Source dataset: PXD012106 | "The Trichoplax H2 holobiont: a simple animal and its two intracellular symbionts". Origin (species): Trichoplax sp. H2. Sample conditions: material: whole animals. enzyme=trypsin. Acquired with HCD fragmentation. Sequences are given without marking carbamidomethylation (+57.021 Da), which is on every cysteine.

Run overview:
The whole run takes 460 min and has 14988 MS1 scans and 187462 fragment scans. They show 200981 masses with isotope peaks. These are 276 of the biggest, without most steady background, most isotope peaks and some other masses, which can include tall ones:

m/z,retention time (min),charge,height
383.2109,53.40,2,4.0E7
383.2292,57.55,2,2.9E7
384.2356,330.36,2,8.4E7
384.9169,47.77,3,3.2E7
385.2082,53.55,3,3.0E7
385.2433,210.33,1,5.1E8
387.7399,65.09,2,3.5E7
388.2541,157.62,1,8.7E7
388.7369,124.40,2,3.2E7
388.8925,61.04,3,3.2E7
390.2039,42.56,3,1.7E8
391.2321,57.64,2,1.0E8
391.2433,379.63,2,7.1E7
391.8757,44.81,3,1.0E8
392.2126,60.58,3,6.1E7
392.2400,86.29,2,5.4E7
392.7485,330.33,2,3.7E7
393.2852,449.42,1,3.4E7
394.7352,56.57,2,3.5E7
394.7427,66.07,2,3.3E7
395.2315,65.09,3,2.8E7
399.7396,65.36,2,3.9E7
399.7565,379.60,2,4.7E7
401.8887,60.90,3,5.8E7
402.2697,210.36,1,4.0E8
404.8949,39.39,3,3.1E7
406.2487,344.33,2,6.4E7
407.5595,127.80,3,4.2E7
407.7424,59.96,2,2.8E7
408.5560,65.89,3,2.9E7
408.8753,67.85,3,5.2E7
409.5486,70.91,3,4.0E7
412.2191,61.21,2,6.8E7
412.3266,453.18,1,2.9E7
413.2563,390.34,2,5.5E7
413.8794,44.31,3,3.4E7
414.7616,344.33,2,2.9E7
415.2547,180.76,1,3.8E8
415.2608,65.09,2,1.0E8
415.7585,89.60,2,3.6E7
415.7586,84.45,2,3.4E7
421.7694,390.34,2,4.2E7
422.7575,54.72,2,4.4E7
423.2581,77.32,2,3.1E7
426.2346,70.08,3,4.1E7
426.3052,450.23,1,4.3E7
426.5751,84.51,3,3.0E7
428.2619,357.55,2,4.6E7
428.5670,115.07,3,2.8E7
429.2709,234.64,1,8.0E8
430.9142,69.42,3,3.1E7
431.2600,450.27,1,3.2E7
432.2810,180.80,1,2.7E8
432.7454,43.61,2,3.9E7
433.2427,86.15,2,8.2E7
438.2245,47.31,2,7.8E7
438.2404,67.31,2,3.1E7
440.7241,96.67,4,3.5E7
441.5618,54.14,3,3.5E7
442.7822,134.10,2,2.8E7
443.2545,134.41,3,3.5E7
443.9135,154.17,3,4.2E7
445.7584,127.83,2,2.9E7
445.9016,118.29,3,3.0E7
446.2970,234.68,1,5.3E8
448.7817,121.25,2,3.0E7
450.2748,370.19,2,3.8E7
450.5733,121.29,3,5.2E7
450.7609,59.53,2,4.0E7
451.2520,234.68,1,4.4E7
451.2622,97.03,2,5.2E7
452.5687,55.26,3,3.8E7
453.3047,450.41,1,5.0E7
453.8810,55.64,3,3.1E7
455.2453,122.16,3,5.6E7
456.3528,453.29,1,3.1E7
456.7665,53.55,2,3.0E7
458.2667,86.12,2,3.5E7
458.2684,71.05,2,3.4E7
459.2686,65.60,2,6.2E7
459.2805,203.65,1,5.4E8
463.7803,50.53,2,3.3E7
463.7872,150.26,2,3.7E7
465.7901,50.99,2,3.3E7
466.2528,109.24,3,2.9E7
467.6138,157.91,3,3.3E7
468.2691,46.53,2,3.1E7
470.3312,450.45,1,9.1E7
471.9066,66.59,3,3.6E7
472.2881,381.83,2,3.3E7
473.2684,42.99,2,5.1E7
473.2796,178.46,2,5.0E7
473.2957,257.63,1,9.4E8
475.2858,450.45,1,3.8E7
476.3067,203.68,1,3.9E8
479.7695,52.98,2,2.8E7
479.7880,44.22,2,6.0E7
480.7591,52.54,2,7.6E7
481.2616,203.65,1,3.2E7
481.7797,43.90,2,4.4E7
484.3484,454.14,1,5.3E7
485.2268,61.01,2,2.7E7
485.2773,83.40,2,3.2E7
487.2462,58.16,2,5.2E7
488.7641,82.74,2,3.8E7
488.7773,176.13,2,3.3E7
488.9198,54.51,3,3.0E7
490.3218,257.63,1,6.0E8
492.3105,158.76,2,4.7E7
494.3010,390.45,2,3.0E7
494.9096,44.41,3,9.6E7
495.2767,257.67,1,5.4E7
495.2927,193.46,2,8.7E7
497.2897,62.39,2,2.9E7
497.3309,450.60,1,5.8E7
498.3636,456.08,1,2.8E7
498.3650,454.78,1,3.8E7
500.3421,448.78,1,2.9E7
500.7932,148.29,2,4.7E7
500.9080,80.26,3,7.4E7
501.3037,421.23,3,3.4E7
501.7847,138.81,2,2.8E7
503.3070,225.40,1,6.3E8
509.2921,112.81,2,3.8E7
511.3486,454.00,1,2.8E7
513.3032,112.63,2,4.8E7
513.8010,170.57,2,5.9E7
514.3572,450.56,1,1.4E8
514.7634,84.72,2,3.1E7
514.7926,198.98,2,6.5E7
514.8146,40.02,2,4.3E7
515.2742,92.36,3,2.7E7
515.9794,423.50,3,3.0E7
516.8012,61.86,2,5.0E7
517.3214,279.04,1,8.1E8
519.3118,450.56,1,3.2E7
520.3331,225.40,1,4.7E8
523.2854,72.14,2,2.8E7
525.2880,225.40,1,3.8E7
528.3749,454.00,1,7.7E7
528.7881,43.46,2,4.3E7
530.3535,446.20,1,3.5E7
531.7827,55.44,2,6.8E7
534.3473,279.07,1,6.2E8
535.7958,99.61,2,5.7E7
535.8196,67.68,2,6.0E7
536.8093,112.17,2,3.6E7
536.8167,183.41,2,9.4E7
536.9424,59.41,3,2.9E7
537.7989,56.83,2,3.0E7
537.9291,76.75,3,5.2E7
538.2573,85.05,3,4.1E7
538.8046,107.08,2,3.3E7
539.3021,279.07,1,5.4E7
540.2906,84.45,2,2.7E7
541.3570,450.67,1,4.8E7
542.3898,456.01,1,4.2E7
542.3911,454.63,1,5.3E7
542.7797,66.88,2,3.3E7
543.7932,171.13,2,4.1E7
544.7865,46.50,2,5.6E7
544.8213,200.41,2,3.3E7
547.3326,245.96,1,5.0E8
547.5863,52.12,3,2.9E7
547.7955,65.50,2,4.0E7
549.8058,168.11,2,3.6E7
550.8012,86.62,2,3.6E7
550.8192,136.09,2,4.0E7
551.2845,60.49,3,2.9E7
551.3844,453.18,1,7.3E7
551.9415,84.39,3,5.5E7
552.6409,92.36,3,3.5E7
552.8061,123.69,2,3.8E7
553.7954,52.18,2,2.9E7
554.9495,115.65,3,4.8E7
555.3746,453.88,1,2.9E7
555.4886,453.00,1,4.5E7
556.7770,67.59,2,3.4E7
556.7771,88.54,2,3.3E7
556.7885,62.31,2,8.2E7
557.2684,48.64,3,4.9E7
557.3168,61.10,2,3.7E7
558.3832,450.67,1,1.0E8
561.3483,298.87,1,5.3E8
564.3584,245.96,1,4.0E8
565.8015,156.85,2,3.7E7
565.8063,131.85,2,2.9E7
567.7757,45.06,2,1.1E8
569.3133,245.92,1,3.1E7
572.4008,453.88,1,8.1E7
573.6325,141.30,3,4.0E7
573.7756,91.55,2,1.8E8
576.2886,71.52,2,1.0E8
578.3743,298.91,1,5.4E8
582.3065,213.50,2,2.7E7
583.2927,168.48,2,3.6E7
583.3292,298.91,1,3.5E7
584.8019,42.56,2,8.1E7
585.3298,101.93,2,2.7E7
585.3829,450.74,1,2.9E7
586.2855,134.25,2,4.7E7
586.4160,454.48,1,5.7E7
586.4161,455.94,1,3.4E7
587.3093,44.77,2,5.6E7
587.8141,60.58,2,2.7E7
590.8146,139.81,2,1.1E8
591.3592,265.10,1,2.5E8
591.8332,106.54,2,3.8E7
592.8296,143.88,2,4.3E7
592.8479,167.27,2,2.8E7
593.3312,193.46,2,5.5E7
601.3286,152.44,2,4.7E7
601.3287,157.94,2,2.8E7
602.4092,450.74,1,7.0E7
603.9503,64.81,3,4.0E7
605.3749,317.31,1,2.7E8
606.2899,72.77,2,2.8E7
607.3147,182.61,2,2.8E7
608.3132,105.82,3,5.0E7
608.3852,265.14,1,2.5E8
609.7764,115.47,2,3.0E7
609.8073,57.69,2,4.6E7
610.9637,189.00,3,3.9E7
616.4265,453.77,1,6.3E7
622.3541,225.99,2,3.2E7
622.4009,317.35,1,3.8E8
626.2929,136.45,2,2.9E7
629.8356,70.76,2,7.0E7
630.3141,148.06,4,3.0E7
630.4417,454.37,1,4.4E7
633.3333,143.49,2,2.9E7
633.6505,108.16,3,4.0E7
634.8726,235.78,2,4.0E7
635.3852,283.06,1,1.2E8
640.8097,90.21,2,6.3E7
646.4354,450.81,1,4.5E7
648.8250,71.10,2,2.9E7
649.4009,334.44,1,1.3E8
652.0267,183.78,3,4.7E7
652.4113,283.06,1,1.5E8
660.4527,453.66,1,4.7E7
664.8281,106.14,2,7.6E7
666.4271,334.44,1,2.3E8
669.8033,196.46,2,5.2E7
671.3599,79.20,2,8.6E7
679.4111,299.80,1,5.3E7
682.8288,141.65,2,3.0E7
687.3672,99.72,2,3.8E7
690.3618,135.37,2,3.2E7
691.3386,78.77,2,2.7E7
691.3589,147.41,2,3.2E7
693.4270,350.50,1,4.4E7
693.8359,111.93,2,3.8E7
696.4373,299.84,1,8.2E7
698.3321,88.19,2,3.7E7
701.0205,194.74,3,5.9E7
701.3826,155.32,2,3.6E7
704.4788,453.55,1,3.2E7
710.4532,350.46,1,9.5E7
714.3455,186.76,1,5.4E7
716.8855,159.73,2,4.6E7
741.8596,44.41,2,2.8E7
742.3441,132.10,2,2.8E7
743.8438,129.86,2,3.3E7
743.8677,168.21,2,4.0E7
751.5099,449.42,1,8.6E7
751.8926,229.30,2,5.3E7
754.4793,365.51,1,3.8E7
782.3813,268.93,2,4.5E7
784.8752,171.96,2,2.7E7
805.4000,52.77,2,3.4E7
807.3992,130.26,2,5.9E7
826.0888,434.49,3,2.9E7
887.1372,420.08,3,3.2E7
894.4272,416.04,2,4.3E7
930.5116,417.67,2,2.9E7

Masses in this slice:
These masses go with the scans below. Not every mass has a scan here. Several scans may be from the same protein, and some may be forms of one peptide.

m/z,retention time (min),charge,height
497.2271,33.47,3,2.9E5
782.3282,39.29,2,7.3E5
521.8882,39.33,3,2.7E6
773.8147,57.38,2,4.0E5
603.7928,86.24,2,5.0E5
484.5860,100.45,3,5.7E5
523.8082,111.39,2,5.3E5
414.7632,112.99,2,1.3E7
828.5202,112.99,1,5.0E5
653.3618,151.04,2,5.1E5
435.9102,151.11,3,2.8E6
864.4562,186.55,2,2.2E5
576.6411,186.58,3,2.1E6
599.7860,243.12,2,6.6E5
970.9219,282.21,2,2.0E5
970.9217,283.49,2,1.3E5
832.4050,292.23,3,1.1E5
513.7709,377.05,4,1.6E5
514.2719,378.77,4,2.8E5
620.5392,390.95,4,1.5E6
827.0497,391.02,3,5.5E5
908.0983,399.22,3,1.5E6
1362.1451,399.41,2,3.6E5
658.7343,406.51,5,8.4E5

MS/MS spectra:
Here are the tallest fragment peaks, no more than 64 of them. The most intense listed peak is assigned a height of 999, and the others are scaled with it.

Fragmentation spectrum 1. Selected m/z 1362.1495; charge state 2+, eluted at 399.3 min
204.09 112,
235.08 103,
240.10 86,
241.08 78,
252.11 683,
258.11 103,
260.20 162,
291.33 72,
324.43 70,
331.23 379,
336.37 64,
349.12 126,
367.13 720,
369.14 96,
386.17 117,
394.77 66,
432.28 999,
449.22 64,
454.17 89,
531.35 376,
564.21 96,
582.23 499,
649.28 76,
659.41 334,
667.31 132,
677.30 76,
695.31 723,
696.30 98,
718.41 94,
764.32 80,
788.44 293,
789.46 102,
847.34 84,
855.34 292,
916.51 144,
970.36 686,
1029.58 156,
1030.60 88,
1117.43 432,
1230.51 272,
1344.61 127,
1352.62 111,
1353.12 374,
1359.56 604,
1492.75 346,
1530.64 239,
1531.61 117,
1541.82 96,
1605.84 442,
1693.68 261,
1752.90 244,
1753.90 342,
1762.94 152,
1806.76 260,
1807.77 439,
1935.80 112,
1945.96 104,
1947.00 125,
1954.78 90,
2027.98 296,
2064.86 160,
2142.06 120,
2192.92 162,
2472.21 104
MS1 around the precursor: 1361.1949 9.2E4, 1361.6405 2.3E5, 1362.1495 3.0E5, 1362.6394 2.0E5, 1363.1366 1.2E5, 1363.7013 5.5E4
Best hit: HNDSQLCDFLEGNYLQEQVTAIK via the M+1 peak
Confidence: very strong
Source protein: Ferritin (TRIADDRAFT_37648, B3RTK1, Trichoplax adhaerens)
Interpreted peaks:
- 235.08: b2-17
- 240.10: int(QE-18)
- 252.11: b2
- 258.11: int(QE)
- 260.20: y2
- 331.23: y3
- 349.12: b3-18
- 367.13: b3
- 386.17: int(QEQ)
- 432.28: y4
- 454.17: b4
- 531.35: y5
- 564.21: b5-18
- 582.23: b5
- 659.41: y6
- 667.31: a6
- 677.30: b6-18
- 695.31: b6
- 788.44: y7
- 847.34: b14^2
- 855.34: b7
- 916.51: y8
- 970.36: b8
- 1029.58: y9
- 1117.43: b9
- 1230.51: b10
- 1352.62: parent-18^2
- 1353.12: parent-17^2
- 1359.56: b11
- 1492.75: y13
- 1530.64: b13
- 1605.84: y14
- 1693.68: b14
- 1752.90: y15
- 1753.90: y15 isotope
- 1806.76: b15
- 1807.77: b15 isotope
- 2027.98: y17

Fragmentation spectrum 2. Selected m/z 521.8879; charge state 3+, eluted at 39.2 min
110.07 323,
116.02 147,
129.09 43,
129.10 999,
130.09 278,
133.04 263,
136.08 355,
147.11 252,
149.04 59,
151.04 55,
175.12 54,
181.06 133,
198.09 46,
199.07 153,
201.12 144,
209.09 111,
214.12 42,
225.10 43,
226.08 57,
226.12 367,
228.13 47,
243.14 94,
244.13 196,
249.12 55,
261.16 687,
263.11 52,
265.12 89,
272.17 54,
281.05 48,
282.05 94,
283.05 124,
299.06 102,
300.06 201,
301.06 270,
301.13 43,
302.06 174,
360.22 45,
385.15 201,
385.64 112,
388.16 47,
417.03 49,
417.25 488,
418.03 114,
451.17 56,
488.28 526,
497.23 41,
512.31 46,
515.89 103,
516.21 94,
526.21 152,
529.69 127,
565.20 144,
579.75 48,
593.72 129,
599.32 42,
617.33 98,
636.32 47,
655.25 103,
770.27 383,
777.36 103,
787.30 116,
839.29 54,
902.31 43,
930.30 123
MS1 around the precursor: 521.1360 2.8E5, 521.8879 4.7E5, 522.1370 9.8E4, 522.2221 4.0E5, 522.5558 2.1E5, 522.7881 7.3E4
Best hit: QNYHEDCEAGVNK
Confidence: very strong
Source protein: Ferritin (TRIADDRAFT_37648, B3RTK1, Trichoplax adhaerens)
Interpreted peaks:
- 110.07: imm(H)
- 129.10: y1-18
- 130.09: y1-17
- 133.04: imm(C(cam))
- 136.08: imm(Y)
- 147.11: y1
- 214.12: int(VN)
- 225.10: b2-18
- 226.08: b2-17
- 228.13: int(AGV)
- 243.14: y2-18
- 244.13: y2-17
- 261.16: y2
- 263.11: b4-18^2
- 301.13: int(YH)
- 360.22: y3
- 385.15: b6-18^2
- 385.64: b6-17^2
- 388.16: b3-18
- 417.25: y4
- 488.28: y5
- 516.21: parent-17^3
- 526.21: b4-17
- 529.69: b8-18^2
- 565.20: b9-18^2
- 579.75: y10^2
- 593.72: b10-18^2
- 599.32: y6-18
- 617.33: y6
- 655.25: b5-17
- 770.27: b6-17
- 777.36: y7
- 787.30: b6
- 930.30: b7-17

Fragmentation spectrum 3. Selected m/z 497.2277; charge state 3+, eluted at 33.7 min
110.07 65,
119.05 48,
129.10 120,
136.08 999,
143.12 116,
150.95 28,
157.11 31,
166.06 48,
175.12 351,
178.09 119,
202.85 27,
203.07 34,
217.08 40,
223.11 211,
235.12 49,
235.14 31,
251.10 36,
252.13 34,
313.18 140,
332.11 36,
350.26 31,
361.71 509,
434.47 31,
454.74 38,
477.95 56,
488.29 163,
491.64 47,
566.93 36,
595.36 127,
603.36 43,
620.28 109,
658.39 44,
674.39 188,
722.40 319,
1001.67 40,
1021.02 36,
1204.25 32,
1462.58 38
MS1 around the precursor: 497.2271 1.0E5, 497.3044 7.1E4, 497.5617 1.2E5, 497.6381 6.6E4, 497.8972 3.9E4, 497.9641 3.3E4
Best hit: YSDTDADPHNAKR
Confidence: very strong
Source protein: Fatty acid desaturase domain-containing protein (TRIADDRAFT_33358, B3SCI5, Trichoplax adhaerens)
Interpreted peaks:
- 110.07: imm(H)
- 136.08: imm(Y)
- 157.11: y1-18
- 175.12: y1
- 203.07: int(SD)
- 217.08: int(DT)
- 223.11: a2
- 235.12: int(PH)
- 251.10: b2
- 313.18: y5^2
- 332.11: int(DTD)
- 361.71: y6^2
- 454.74: y8^2
- 488.29: y4
- 620.28: y11^2
- 722.40: y6

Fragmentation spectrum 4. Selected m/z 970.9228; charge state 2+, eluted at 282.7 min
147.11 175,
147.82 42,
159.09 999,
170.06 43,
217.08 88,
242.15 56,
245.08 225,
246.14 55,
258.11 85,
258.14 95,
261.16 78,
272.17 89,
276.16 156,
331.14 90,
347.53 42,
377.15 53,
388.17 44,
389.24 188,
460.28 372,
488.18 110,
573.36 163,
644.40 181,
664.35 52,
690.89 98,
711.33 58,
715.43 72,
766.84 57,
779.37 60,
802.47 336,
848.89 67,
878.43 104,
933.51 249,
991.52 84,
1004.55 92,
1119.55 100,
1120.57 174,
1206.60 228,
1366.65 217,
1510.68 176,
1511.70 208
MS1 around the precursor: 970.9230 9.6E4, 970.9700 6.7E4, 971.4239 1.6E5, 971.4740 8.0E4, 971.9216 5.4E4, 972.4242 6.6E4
Best hit: DEWGSCSDAMSAALALEK
Confidence: very strong
Source protein: Ferritin (TRIADDRAFT_37648, B3RTK1, Trichoplax adhaerens)
Interpreted peaks:
- 147.11: y1
- 159.09: imm(W)
- 217.08: a2
- 245.08: b2
- 258.14: y2-18
- 276.16: y2
- 331.14: int(WGS)
- 389.24: y3
- 460.28: y4
- 488.18: b4
- 573.36: y5
- 644.40: y6
- 715.43: y7
- 802.47: y8
- 848.89: y16^2
- 933.51: y9
- 1004.55: y10
- 1206.60: y12
- 1366.65: y13
- 1510.68: y15

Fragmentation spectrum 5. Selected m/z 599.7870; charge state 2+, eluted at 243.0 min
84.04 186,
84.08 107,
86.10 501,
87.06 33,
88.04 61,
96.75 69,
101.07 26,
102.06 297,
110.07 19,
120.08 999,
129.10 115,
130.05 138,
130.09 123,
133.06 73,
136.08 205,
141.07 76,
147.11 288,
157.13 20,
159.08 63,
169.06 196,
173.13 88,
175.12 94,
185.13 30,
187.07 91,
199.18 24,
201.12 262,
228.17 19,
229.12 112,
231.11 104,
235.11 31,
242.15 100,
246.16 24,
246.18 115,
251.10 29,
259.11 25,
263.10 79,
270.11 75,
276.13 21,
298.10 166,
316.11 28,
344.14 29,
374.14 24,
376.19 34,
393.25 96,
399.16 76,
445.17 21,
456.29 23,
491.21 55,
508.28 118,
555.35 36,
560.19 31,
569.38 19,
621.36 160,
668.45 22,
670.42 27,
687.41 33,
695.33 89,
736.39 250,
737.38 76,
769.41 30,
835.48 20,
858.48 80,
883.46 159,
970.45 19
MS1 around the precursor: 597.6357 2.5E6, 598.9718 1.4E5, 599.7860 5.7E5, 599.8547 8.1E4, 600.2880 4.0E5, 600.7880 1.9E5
Best hit: EGEFDLDFVK
Confidence: very strong
Source protein: Fatty acid desaturase domain-containing protein (TRIADDRAFT_33358, B3SCI5, Trichoplax adhaerens)
Interpreted peaks:
- 84.04: imm(E-18)
- 84.08: imm(K-17)
- 86.10: imm(L/I)
- 88.04: imm(D)
- 102.06: a1
- 120.08: imm(F)
- 129.10: y1-18
- 130.09: y1-17
- 147.11: y1
- 159.08: a2
- 169.06: b2-18
- 187.07: b2
- 201.12: int(DL-28)
- 228.17: y2-18
- 229.12: int(DL)
- 235.11: int(FD-28)
- 246.18: y2
- 263.10: int(FD)
- 298.10: b3-18
- 316.11: b3
- 344.14: int(DLD)
- 376.19: int(FDL)
- 393.25: y3
- 445.17: b4-18
- 508.28: y4
- 560.19: b5-18
- 621.36: y5
- 736.39: y6
- 883.46: y7

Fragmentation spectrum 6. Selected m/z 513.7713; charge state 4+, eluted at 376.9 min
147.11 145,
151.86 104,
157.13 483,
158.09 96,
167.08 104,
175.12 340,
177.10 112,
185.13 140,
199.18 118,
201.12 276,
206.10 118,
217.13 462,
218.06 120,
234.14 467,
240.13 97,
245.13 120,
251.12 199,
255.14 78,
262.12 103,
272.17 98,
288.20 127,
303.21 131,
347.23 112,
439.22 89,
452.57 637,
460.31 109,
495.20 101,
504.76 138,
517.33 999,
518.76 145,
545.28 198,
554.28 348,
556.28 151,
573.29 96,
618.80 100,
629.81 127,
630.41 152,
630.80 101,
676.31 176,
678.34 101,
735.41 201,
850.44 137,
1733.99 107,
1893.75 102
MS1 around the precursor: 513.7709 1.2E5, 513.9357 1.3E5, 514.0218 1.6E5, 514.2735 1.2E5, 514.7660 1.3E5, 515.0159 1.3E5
Best hit: LKAEHNEDVAEDAIGIISK
Confidence: very strong
Source protein: Sugar phosphate phosphatase (TRIADDRAFT_51013, B3SAB3, Trichoplax adhaerens)
Interpreted peaks:
- 147.11: y1
- 234.14: y2
- 347.23: y3
- 460.31: y4
- 517.33: y5
- 518.76: b9^2
- 554.28: b10^2
- 618.80: b11^2
- 630.41: y6
- 676.31: b12^2

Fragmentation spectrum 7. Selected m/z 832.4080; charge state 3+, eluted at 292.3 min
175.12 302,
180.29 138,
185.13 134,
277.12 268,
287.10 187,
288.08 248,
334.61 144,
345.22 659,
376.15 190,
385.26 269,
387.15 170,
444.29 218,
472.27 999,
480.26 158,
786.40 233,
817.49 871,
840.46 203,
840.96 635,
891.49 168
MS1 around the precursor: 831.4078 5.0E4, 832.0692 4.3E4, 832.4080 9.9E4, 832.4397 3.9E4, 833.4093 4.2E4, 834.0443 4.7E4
Best hit: not identified

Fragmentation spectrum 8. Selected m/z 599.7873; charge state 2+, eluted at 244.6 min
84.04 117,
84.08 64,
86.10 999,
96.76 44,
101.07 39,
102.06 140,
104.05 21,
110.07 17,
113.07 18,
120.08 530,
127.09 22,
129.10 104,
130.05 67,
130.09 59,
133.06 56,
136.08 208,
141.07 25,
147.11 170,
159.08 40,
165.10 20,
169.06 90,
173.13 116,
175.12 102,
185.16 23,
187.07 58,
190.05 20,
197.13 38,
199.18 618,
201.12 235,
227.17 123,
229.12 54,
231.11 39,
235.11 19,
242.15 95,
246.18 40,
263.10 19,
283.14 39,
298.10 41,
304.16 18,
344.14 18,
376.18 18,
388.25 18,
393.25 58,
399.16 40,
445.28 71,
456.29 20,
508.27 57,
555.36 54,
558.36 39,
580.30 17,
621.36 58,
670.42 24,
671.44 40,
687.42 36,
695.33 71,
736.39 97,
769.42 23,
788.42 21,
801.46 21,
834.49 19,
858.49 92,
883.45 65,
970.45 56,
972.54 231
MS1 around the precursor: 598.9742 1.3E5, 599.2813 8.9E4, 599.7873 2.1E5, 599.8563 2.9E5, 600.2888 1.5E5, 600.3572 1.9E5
Same precursor as scan 5, but 2 min later. Recurring here: that scan's b2, y1, y2, y3, y4, y5, y6 and y7.
Best hit: EGEFDLDFVK
Confidence: very strong
Source protein: Fatty acid desaturase domain-containing protein (TRIADDRAFT_33358, B3SCI5, Trichoplax adhaerens)
Interpreted peaks:
- 84.04: imm(E-18)
- 84.08: imm(K-17)
- 86.10: imm(L/I)
- 102.06: a1
- 120.08: imm(F)
- 129.10: y1-18
- 130.09: y1-17
- 147.11: y1
- 159.08: a2
- 169.06: b2-18
- 187.07: b2
- 201.12: int(DL-28)
- 229.12: int(DL)
- 235.11: int(FD-28)
- 246.18: y2
- 263.10: int(FD)
- 298.10: b3-18
- 344.14: int(DLD)
- 376.18: int(FDL)
- 393.25: y3
- 508.27: y4
- 621.36: y5
- 736.39: y6
- 883.45: y7

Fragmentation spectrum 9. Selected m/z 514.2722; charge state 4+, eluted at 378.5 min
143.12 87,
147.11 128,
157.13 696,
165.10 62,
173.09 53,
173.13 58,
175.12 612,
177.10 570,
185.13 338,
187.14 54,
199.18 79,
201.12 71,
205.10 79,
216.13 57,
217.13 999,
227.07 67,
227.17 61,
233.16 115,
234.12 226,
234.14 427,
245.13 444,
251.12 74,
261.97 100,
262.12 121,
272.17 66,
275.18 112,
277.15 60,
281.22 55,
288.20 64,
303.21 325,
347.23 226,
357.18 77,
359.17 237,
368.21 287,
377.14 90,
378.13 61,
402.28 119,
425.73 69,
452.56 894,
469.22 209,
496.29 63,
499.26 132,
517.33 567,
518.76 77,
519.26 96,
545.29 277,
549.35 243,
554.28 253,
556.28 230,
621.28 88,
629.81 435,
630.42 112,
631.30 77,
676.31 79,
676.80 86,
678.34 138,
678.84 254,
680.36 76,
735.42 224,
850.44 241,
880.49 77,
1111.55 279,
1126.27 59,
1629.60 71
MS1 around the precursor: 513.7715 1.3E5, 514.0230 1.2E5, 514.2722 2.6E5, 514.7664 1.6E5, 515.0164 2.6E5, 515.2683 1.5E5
Best hit: LKAEHNEDVAEDAIGIISK via the M+2 peak
Confidence: very strong
Source protein: Sugar phosphate phosphatase (TRIADDRAFT_51013, B3SAB3, Trichoplax adhaerens)
Interpreted peaks:
- 147.11: y1
- 216.13: y2-18
- 234.14: y2
- 347.23: y3
- 469.22: b8^2
- 517.33: y5
- 518.76: b9^2
- 519.26: b9^2 isotope
- 554.28: b10^2
- 630.42: y6
- 676.31: b12^2
- 676.80: b12^2 isotope

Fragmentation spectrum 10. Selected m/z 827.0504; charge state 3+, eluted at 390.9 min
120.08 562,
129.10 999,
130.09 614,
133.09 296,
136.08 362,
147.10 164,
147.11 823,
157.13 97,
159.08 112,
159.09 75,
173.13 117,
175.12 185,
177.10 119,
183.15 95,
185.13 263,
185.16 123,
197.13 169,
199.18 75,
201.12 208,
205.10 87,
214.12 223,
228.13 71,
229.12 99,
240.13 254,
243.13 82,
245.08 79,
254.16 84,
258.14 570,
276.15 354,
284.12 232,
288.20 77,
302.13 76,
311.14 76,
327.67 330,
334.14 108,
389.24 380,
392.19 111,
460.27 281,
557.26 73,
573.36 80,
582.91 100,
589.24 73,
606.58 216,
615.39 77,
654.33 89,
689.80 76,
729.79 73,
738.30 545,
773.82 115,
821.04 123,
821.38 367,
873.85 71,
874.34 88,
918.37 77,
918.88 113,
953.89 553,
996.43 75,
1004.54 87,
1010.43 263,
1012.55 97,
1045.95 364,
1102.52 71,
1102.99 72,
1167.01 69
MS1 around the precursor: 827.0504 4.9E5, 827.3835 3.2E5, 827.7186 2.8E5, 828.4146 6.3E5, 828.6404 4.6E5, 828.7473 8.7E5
Compared with scan 4, this peptide measures about 538.30 Da heavier. Shared peaks include scan 4's y1, y2, y3, y4, y5 and y10.
Best hit: RPERDEWGSCSDAMSAALALEK
Confidence: very strong
Source protein: Ferritin (TRIADDRAFT_37648, B3RTK1, Trichoplax adhaerens)
Interpreted peaks:
- 129.10: y1-18
- 130.09: y1-17
- 147.11: y1
- 157.13: int(AL-28)
- 159.08: int(SA)
- 159.09: imm(W)
- 185.13: int(AL)
- 243.13: int(LE)
- 245.08: int(DE)
- 254.16: b2
- 258.14: y2-18
- 276.15: y2
- 327.67: b5^2
- 389.24: y3
- 392.19: b6^2
- 460.27: y4
- 557.26: b9^2
- 573.36: y5
- 654.33: b5
- 729.79: b12-17^2
- 738.30: b12^2
- 773.82: b13^2
- 821.04: parent-18^3
- 821.38: parent-17^3
- 873.85: b15-18^2
- 874.34: b15-17^2
- 918.37: b16^2
- 918.88: b16^2 isotope
- 953.89: b17^2
- 1004.54: y10
- 1010.43: b18^2
- 1045.95: b19^2
- 1167.01: b21^2

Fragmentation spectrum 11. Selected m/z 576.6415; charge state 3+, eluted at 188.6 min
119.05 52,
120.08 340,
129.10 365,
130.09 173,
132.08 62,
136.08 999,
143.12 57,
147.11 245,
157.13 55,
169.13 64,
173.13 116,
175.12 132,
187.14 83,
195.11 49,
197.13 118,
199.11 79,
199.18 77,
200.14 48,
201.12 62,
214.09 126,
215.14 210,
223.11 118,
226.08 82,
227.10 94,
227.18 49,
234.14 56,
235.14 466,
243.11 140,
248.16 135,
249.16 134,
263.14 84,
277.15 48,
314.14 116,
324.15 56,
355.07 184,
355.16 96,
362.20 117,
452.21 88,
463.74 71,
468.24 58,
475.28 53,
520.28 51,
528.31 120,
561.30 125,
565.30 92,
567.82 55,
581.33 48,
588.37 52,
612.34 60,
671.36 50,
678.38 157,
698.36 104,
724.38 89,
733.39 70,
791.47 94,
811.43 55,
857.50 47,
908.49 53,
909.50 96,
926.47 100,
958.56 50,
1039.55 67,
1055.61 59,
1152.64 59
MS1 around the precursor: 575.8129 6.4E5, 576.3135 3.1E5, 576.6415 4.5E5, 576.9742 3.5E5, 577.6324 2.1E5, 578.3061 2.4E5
Best hit: YVNQALLDLHSVAER
Confidence: very strong
Source protein: Ferritin (TRIADDRAFT_37648, B3RTK1, Trichoplax adhaerens)
Interpreted peaks:
- 136.08: imm(Y)
- 175.12: y1
- 235.14: a2
- 263.14: b2
- 314.14: int(NQA)
- 463.74: y8^2
- 520.28: y9^2
- 561.30: y5
- 567.82: y10-18^2
- 612.34: y11^2
- 698.36: y6
- 724.38: y13-18^2
- 733.39: y13^2
- 811.43: y7
- 926.47: y8
- 1039.55: y9
- 1152.64: y10

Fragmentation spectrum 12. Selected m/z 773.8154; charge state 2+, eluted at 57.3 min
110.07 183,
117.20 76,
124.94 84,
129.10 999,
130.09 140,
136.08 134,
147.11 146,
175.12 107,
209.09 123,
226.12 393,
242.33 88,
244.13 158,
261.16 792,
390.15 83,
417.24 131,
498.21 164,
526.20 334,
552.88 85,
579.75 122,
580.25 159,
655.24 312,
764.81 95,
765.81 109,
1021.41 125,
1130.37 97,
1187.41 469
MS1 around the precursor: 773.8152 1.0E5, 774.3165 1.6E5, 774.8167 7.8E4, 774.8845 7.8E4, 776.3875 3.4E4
Compared with scan 2, the neutral mass is about 17.03 Da lighter. Recurring here: that scan's y1, y2, y4 and y10^2.
Best hit: [-17.0265]-QNYHEDCEAGVNK
Confidence: very strong
Source protein: Ferritin (TRIADDRAFT_37648, B3RTK1, Trichoplax adhaerens)
Interpreted peaks:
- 110.07: imm(H)
- 129.10: y1-18
- 130.09: y1-17
- 136.08: imm(Y)
- 147.11: y1
- 244.13: y2-17
- 261.16: y2
- 417.24: y4
- 498.21: a4
- 526.20: b4
- 579.75: y10^2
- 580.25: y10^2 isotope
- 655.24: b5
- 764.81: parent-18^2
- 1021.41: y9
- 1130.37: b9
- 1187.41: b10

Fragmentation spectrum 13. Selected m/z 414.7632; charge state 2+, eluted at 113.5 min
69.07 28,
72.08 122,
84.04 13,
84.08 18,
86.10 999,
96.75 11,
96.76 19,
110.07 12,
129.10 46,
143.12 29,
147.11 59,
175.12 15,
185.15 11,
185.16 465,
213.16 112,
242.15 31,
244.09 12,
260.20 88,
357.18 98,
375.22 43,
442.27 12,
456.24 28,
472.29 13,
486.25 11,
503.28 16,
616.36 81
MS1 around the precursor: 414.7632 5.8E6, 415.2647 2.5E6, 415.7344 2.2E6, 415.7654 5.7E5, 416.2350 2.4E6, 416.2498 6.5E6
Best hit: IVLQDIK
Confidence: strong
Source protein: Ferritin (TRIADDRAFT_37648, B3RTK1, Trichoplax adhaerens)
Interpreted peaks:
- 72.08: imm(V)
- 84.04: imm(Q-17)
- 84.08: imm(K-17)
- 86.10: imm(L/I)
- 129.10: y1-18
- 147.11: y1
- 185.16: a2
- 213.16: b2
- 242.15: int(LQ)
- 244.09: int(QD)
- 260.20: y2
- 357.18: int(LQD)
- 375.22: y3
- 456.24: int(VLQD)
- 503.28: y4
- 616.36: y5

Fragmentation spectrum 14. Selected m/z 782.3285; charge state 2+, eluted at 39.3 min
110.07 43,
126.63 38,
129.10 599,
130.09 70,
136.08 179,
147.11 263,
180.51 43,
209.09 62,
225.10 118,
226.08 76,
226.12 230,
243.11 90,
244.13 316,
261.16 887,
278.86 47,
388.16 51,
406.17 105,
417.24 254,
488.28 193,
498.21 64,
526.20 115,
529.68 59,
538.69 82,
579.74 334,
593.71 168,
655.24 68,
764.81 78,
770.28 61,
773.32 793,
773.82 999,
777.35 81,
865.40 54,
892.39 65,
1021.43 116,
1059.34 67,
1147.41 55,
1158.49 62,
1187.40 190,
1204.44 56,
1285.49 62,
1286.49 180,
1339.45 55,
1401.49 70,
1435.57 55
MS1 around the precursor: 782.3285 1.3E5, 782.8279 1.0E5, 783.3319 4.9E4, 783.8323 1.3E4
The same neutral mass as scan 2, in a different charge state and at about the same time. Recurring here: that scan's y1, y2, y4, y5, y7 and y10^2.
Best hit: QNYHEDCEAGVNK
Confidence: very strong
Source protein: Ferritin (TRIADDRAFT_37648, B3RTK1, Trichoplax adhaerens)
Interpreted peaks:
- 110.07: imm(H)
- 129.10: y1-18
- 130.09: y1-17
- 136.08: imm(Y)
- 147.11: y1
- 225.10: b2-18
- 226.08: b2-17
- 243.11: b2
- 244.13: y2-17
- 261.16: y2
- 388.16: b3-18
- 406.17: b3
- 417.24: y4
- 488.28: y5
- 526.20: b4-17
- 529.68: b8-18^2
- 538.69: b8^2
- 579.74: y10^2
- 593.71: b10-18^2
- 655.24: b5-17
- 770.28: b6-17
- 773.32: parent-18^2
- 773.82: parent-17^2
- 777.35: y7
- 892.39: y8
- 1021.43: y9
- 1059.34: b8-17
- 1147.41: b9
- 1158.49: y10
- 1187.40: b10-17
- 1204.44: b10
- 1285.49: b11-18
- 1286.49: b11-17
- 1435.57: y12

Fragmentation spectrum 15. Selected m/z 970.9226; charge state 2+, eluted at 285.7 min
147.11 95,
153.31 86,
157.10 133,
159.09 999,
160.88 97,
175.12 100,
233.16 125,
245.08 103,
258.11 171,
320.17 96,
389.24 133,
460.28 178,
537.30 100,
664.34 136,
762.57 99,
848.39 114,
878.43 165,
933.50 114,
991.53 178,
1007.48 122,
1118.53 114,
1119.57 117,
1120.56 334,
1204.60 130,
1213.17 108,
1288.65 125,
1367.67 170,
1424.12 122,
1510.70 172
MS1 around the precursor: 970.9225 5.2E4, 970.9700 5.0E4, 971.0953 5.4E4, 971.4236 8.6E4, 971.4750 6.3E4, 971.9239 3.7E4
The same precursor as scan 4, but 3 min later. Recurring here: scan 4's b2, y1, y3, y4, y9 and y15.
Best hit: DEWGSCSDAMSAALALEK
Confidence: strong
Source protein: Ferritin (TRIADDRAFT_37648, B3RTK1, Trichoplax adhaerens)
Interpreted peaks:
- 147.11: y1
- 159.09: imm(W)
- 245.08: b2
- 389.24: y3
- 460.28: y4
- 933.50: y9
- 1119.57: y11
- 1510.70: y15

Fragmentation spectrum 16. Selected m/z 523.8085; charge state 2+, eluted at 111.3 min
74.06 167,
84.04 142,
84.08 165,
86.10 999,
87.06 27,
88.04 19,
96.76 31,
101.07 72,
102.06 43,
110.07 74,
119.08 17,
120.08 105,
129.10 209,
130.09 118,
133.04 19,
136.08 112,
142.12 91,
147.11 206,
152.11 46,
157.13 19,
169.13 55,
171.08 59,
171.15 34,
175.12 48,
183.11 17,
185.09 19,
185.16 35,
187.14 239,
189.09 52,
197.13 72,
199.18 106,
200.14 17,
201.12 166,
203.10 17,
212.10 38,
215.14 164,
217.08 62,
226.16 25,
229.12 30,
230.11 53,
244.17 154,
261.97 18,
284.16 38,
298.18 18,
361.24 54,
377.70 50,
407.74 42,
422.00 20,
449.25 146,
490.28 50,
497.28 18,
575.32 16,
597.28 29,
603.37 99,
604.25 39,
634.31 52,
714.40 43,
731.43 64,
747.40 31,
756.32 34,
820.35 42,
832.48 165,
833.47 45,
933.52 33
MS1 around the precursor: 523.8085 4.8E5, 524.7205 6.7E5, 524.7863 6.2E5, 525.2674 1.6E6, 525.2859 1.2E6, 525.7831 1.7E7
Best hit: LTTQLETIK
Confidence: very strong
Source protein: Sugar phosphate phosphatase (TRIADDRAFT_51013, B3SAB3, Trichoplax adhaerens)
Interpreted peaks:
- 74.06: imm(T)
- 84.04: imm(E-18)
- 84.08: imm(K-17)
- 86.10: imm(L/I)
- 101.07: imm(Q)
- 102.06: imm(E)
- 129.10: y1-18
- 130.09: y1-17
- 147.11: y1
- 185.09: int(TT-18)
- 187.14: a2
- 197.13: b2-18
- 203.10: int(TT)
- 212.10: int(TQ-18)
- 215.14: b2
- 230.11: int(TQ)
- 298.18: b3-18
- 361.24: y3
- 407.74: y7-18^2
- 490.28: y4
- 603.37: y5
- 714.40: y6-17
- 731.43: y6
- 832.48: y7
- 933.52: y8

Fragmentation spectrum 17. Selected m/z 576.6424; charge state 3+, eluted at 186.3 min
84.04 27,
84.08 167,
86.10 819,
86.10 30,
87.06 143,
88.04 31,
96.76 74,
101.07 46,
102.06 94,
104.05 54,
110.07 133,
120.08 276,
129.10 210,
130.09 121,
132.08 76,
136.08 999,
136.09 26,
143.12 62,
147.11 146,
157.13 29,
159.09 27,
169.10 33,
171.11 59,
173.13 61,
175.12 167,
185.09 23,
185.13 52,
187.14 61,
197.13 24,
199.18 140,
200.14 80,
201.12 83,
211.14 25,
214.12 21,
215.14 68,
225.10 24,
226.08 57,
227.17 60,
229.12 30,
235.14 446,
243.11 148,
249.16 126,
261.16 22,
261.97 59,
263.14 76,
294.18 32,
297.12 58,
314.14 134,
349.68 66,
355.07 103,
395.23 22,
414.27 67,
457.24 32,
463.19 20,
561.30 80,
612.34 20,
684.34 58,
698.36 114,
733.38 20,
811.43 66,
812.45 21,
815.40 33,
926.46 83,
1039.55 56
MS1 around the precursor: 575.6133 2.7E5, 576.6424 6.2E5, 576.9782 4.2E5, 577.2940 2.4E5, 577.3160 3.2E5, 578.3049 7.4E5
Same precursor as scan 11, but 2 min earlier. Shared peaks include scan 11's y1, y5, y6, y7, y8, y9, y11^2 and y13^2.
Best hit: YVNQALLDLHSVAER
Confidence: very strong
Source protein: Ferritin (TRIADDRAFT_37648, B3RTK1, Trichoplax adhaerens)
Interpreted peaks:
- 84.04: imm(E-18)
- 86.10: imm(L/I)
- 87.06: imm(N)
- 88.04: imm(D)
- 101.07: imm(Q)
- 102.06: imm(E)
- 110.07: imm(H)
- 136.08: imm(Y)
- 143.12: int(VA-28)
- 157.13: int(AL-28)
- 171.11: int(VA)
- 175.12: y1
- 185.13: int(AL)
- 199.18: int(LL-28)
- 201.12: int(LD-28)
- 214.12: int(VN)
- 225.10: int(HS)
- 227.17: int(LL)
- 229.12: int(LD)
- 235.14: a2
- 243.11: int(NQ)
- 263.14: b2
- 314.14: int(NQA)
- 349.68: y6^2
- 457.24: y4-17
- 561.30: y5
- 612.34: y11^2
- 698.36: y6
- 733.38: y13^2
- 811.43: y7
- 926.46: y8
- 1039.55: y9

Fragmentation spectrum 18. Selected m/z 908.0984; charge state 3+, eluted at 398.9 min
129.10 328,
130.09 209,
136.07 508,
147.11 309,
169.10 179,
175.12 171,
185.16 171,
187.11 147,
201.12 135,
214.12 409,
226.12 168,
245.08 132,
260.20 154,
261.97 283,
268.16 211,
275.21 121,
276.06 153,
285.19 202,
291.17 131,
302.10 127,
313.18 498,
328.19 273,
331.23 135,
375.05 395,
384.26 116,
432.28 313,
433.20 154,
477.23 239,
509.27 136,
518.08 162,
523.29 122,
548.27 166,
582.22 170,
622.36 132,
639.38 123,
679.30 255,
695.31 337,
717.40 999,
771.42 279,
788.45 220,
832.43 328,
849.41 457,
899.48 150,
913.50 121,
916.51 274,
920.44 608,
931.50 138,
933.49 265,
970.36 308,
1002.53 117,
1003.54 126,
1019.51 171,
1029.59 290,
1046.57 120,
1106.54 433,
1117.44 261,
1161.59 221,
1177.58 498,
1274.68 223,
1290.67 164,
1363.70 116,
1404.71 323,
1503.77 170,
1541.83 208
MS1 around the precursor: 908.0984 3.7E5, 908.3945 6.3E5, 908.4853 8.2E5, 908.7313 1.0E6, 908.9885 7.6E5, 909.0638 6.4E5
Best hit: HNDSQLCDFLEGNYLQEQVTAIK
Confidence: very strong
Source protein: Ferritin (TRIADDRAFT_37648, B3RTK1, Trichoplax adhaerens)
Interpreted peaks:
- 129.10: y1-18
- 130.09: y1-17
- 136.07: imm(Y)
- 147.11: y1
- 260.20: y2
- 331.23: y3
- 432.28: y4
- 582.22: b5
- 695.31: b6
- 771.42: y7-17
- 788.45: y7
- 899.48: y8-17
- 916.51: y8
- 970.36: b8
- 1029.59: y9
- 1117.44: b9
- 1363.70: y12
Looks chimeric with: GGVVVNLASVAGLMAGEGSK, charge 2, m/z 908.49; its peaks: b3 214.12, y3 291.17, b4 313.18, y5 477.23, y6 548.27, b7 639.38, y7 679.30, y9 849.41, y10 920.44, y11 1019.51, y12 1106.54, y13 1177.58, y14 1290.67, y15 1404.71, y16 1503.77

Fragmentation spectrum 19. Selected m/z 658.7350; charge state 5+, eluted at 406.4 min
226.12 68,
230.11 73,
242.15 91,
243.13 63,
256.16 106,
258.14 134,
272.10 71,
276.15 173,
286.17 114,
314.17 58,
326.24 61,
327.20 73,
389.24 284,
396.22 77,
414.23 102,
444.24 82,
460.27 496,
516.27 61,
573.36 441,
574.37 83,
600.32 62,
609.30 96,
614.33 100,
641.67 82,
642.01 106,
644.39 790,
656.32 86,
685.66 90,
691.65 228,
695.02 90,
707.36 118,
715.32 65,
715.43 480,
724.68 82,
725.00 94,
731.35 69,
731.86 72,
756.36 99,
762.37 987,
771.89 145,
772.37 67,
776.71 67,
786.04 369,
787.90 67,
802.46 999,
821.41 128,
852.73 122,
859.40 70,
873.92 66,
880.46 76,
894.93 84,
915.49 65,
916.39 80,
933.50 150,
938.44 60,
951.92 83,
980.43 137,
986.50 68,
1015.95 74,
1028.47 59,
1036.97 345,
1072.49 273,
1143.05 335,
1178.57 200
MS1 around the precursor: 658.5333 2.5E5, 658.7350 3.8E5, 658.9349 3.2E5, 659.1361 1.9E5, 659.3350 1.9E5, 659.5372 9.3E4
Best hit: IVLQDIKRPERDEWGSCSDAMSAALALEK via the M+1 peak
Confidence: strong
Source protein: Ferritin (TRIADDRAFT_37648, B3RTK1, Trichoplax adhaerens)
Interpreted peaks:
- 230.11: int(SAA)
- 242.15: int(LQ)
- 243.13: int(LE)
- 256.16: int(AAL)
- 258.14: y2-18
- 276.15: y2
- 314.17: int(ALE)
- 326.24: b3
- 327.20: int(AALA)
- 389.24: y3
- 460.27: y4
- 573.36: y5
- 641.67: b16^3
- 642.01: b16^3 isotope
- 644.39: y6
- 695.02: b17^3
- 715.43: y7
- 762.37: b19^3
- 786.04: b20^3
- 802.46: y8
- 915.49: y9-18
- 933.50: y9
- 1143.05: b19^2
- 1178.57: b20^2

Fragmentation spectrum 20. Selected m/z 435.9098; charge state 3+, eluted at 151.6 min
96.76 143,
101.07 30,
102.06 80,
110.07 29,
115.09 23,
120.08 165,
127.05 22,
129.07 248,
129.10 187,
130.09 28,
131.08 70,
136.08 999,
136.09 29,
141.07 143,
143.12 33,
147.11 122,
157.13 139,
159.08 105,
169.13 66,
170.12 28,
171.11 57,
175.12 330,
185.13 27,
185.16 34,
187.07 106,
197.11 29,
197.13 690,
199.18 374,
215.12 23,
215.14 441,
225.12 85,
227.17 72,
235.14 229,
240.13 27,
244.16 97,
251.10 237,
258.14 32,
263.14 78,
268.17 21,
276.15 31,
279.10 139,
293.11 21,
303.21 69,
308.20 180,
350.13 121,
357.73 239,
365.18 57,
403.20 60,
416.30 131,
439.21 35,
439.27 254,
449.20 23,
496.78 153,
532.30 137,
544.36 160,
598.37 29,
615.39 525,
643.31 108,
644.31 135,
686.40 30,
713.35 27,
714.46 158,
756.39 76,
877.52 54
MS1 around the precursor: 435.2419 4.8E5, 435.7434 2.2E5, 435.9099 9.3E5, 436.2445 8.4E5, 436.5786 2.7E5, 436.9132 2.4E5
Best hit: EIADYVAQLKR
Confidence: very strong
Source protein: Ferritin (TRIADDRAFT_37648, B3RTK1, Trichoplax adhaerens)
Interpreted peaks:
- 101.07: imm(Q)
- 102.06: a1
- 136.08: imm(Y)
- 143.12: int(VA-28)
- 157.13: int(IA-28)
- 159.08: int(AD-28)
- 171.11: int(VA)
- 175.12: y1
- 185.13: int(IA)
- 187.07: int(AD)
- 215.14: a2
- 225.12: b2-18
- 235.14: int(YV-28)
- 251.10: int(DY-28)
- 263.14: int(YV)
- 279.10: int(DY)
- 303.21: y2
- 308.20: y5^2
- 350.13: int(ADY)
- 357.73: y6^2
- 416.30: y3
- 439.27: y7^2
- 449.20: int(ADYV)
- 496.78: y8^2
- 532.30: y9^2
- 544.36: y4
- 598.37: y5-17
- 615.39: y5
- 714.46: y6
- 877.52: y7

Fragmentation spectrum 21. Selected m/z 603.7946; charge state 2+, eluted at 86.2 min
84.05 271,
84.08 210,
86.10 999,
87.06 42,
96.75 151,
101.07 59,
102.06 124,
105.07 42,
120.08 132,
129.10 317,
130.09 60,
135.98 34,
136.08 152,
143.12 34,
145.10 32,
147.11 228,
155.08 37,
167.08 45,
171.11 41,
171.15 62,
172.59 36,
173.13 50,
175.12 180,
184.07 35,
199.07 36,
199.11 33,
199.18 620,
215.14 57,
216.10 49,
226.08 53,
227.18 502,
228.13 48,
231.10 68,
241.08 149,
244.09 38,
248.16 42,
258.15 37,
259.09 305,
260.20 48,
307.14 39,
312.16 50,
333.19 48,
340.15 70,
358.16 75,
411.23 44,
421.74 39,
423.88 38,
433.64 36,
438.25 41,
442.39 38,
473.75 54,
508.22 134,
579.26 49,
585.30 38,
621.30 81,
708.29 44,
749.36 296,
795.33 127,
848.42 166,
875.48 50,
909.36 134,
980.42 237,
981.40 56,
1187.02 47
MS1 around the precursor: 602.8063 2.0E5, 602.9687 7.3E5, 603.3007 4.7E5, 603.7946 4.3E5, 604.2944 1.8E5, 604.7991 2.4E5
Best hit: LLANSEMDASR
Confidence: strong
Source protein: Sugar phosphate phosphatase (TRIADDRAFT_51013, B3SAB3, Trichoplax adhaerens)
Interpreted peaks:
- 84.05: imm(E-18)
- 86.10: imm(L/I)
- 87.06: imm(N)
- 102.06: imm(E)
- 175.12: y1
- 199.18: a2
- 227.18: b2
- 333.19: y3
- 579.26: y5
- 708.29: y6
- 795.33: y7
- 909.36: y8
- 980.42: y9
Looks chimeric with: EEVVGAISNCK, charge 2, m/z 603.30; its peaks: y1 147.11, b2 259.09, y2 307.14, b3 358.16, y4 508.22, y5 621.30, y7 749.36, y8 848.42

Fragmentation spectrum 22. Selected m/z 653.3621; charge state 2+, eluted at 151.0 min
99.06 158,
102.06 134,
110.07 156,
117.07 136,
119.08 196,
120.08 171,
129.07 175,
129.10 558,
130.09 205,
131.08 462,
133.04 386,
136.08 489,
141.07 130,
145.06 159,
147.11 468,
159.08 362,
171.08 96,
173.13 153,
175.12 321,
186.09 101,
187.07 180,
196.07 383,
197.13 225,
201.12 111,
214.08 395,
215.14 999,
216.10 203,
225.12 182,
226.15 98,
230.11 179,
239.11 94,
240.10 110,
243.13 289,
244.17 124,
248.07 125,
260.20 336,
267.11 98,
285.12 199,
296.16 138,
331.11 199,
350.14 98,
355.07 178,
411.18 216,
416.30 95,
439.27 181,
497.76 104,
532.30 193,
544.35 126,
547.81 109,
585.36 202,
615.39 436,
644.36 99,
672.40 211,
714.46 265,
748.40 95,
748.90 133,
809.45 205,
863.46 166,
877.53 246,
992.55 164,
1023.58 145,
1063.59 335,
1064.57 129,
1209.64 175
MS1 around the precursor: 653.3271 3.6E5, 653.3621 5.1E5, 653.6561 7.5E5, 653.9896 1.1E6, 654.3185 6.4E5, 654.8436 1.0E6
The same neutral mass as scan 20, in a different charge state. Recurring here: that scan's y1, y3, y4, y5, y6, y7, y7^2 and y9^2.
Best hit: EIADYVAQLKR
Confidence: very strong
Source protein: Ferritin (TRIADDRAFT_37648, B3RTK1, Trichoplax adhaerens)
Interpreted peaks:
- 102.06: a1
- 136.08: imm(Y)
- 175.12: y1
- 215.14: a2
- 225.12: b2-18
- 243.13: b2
- 296.16: b3-18
- 350.14: int(ADY)
- 411.18: b4-18
- 416.30: y3
- 439.27: y7^2
- 532.30: y9^2
- 544.35: y4
- 615.39: y5
- 644.36: parent-18^2
- 714.46: y6
- 877.53: y7
- 992.55: y8
- 1063.59: y9

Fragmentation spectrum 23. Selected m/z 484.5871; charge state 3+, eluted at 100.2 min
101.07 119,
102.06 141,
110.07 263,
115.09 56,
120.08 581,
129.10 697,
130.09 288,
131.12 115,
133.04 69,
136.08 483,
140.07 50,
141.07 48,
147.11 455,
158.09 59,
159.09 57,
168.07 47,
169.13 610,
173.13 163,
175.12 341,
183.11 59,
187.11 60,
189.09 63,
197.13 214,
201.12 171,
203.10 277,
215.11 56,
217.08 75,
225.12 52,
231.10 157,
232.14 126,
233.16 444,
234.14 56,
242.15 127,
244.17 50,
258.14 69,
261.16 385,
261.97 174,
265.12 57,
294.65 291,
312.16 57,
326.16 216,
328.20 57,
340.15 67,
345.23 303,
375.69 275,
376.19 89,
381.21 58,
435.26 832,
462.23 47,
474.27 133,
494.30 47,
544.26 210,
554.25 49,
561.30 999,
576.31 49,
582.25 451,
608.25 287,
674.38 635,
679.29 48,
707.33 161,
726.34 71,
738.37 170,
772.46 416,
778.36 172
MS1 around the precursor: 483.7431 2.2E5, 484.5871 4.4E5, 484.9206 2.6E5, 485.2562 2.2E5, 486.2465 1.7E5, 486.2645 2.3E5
Best hit: VAHNCPVISELGR
Confidence: very strong
Source protein: Sugar phosphate phosphatase (TRIADDRAFT_51013, B3SAB3, Trichoplax adhaerens)
Interpreted peaks:
- 102.06: imm(E)
- 110.07: imm(H)
- 133.04: imm(C(cam))
- 158.09: y1-17
- 175.12: y1
- 215.11: y2-17
- 232.14: y2
- 328.20: y3-17
- 340.15: b6^2
- 345.23: y3
- 474.27: y4
- 561.30: y5
- 582.25: b5
- 674.38: y6
- 679.29: b6
- 778.36: b7

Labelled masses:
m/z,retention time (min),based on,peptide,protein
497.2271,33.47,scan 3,YSDTDADPHNAKR,Fatty acid desaturase domain-containing protein (B3SCI5)
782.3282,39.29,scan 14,QNYHEDCEAGVNK,Ferritin (B3RTK1)
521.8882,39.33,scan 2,QNYHEDCEAGVNK,Ferritin (B3RTK1)
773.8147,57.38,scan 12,[-17.0265]-QNYHEDCEAGVNK,Ferritin (B3RTK1)
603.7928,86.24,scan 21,LLANSEMDASR,Sugar phosphate phosphatase (B3SAB3)
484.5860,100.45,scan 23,VAHNCPVISELGR,Sugar phosphate phosphatase (B3SAB3)
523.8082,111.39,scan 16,LTTQLETIK,Sugar phosphate phosphatase (B3SAB3)
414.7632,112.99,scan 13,IVLQDIK,Ferritin (B3RTK1)
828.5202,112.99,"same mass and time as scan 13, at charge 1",IVLQDIK,Ferritin (B3RTK1)
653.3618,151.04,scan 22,EIADYVAQLKR,Ferritin (B3RTK1)
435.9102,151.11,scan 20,EIADYVAQLKR,Ferritin (B3RTK1)
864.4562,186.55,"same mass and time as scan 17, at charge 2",YVNQALLDLHSVAER,Ferritin (B3RTK1)
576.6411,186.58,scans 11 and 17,YVNQALLDLHSVAER,Ferritin (B3RTK1)
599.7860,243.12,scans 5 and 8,EGEFDLDFVK,Fatty acid desaturase domain-containing protein (B3SCI5)
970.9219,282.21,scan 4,DEWGSCSDAMSAALALEK,Ferritin (B3RTK1)
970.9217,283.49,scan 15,DEWGSCSDAMSAALALEK,Ferritin (B3RTK1)
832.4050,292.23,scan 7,not assigned,-
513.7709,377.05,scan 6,LKAEHNEDVAEDAIGIISK,Sugar phosphate phosphatase (B3SAB3)
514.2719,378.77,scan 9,LKAEHNEDVAEDAIGIISK via the M+2 peak,Sugar phosphate phosphatase (B3SAB3)
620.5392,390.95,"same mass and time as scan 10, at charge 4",RPERDEWGSCSDAMSAALALEK,Ferritin (B3RTK1)
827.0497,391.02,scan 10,RPERDEWGSCSDAMSAALALEK,Ferritin (B3RTK1)
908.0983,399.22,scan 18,HNDSQLCDFLEGNYLQEQVTAIK,Ferritin (B3RTK1)
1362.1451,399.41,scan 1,HNDSQLCDFLEGNYLQEQVTAIK via the M+1 peak,Ferritin (B3RTK1)
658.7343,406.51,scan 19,IVLQDIKRPERDEWGSCSDAMSAALALEK via the M+1 peak,Ferritin (B3RTK1)

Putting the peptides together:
- Scans 1, 2, 4, 10, 11, 12, 13, 14, 15, 17, 18, 19, 20 and 22: 8 peptides of Ferritin (TRIADDRAFT_37648, B3RTK1, Trichoplax adhaerens). These scans cover residues 7-19 and 77-154 of its 172 residues.
- Scans 3, 5 and 8: 2 peptides of Fatty acid desaturase domain-containing protein (TRIADDRAFT_33358, B3SCI5, Trichoplax adhaerens). These scans cover residues 16-25 and 131-143 of its 336 residues.
- Scans 6, 9, 16, 21 and 23: 4 peptides of Sugar phosphate phosphatase (TRIADDRAFT_51013, B3SAB3, Trichoplax adhaerens). These scans cover residues 48-66, 203-211, 298-310 and 435-445 of its 445 residues.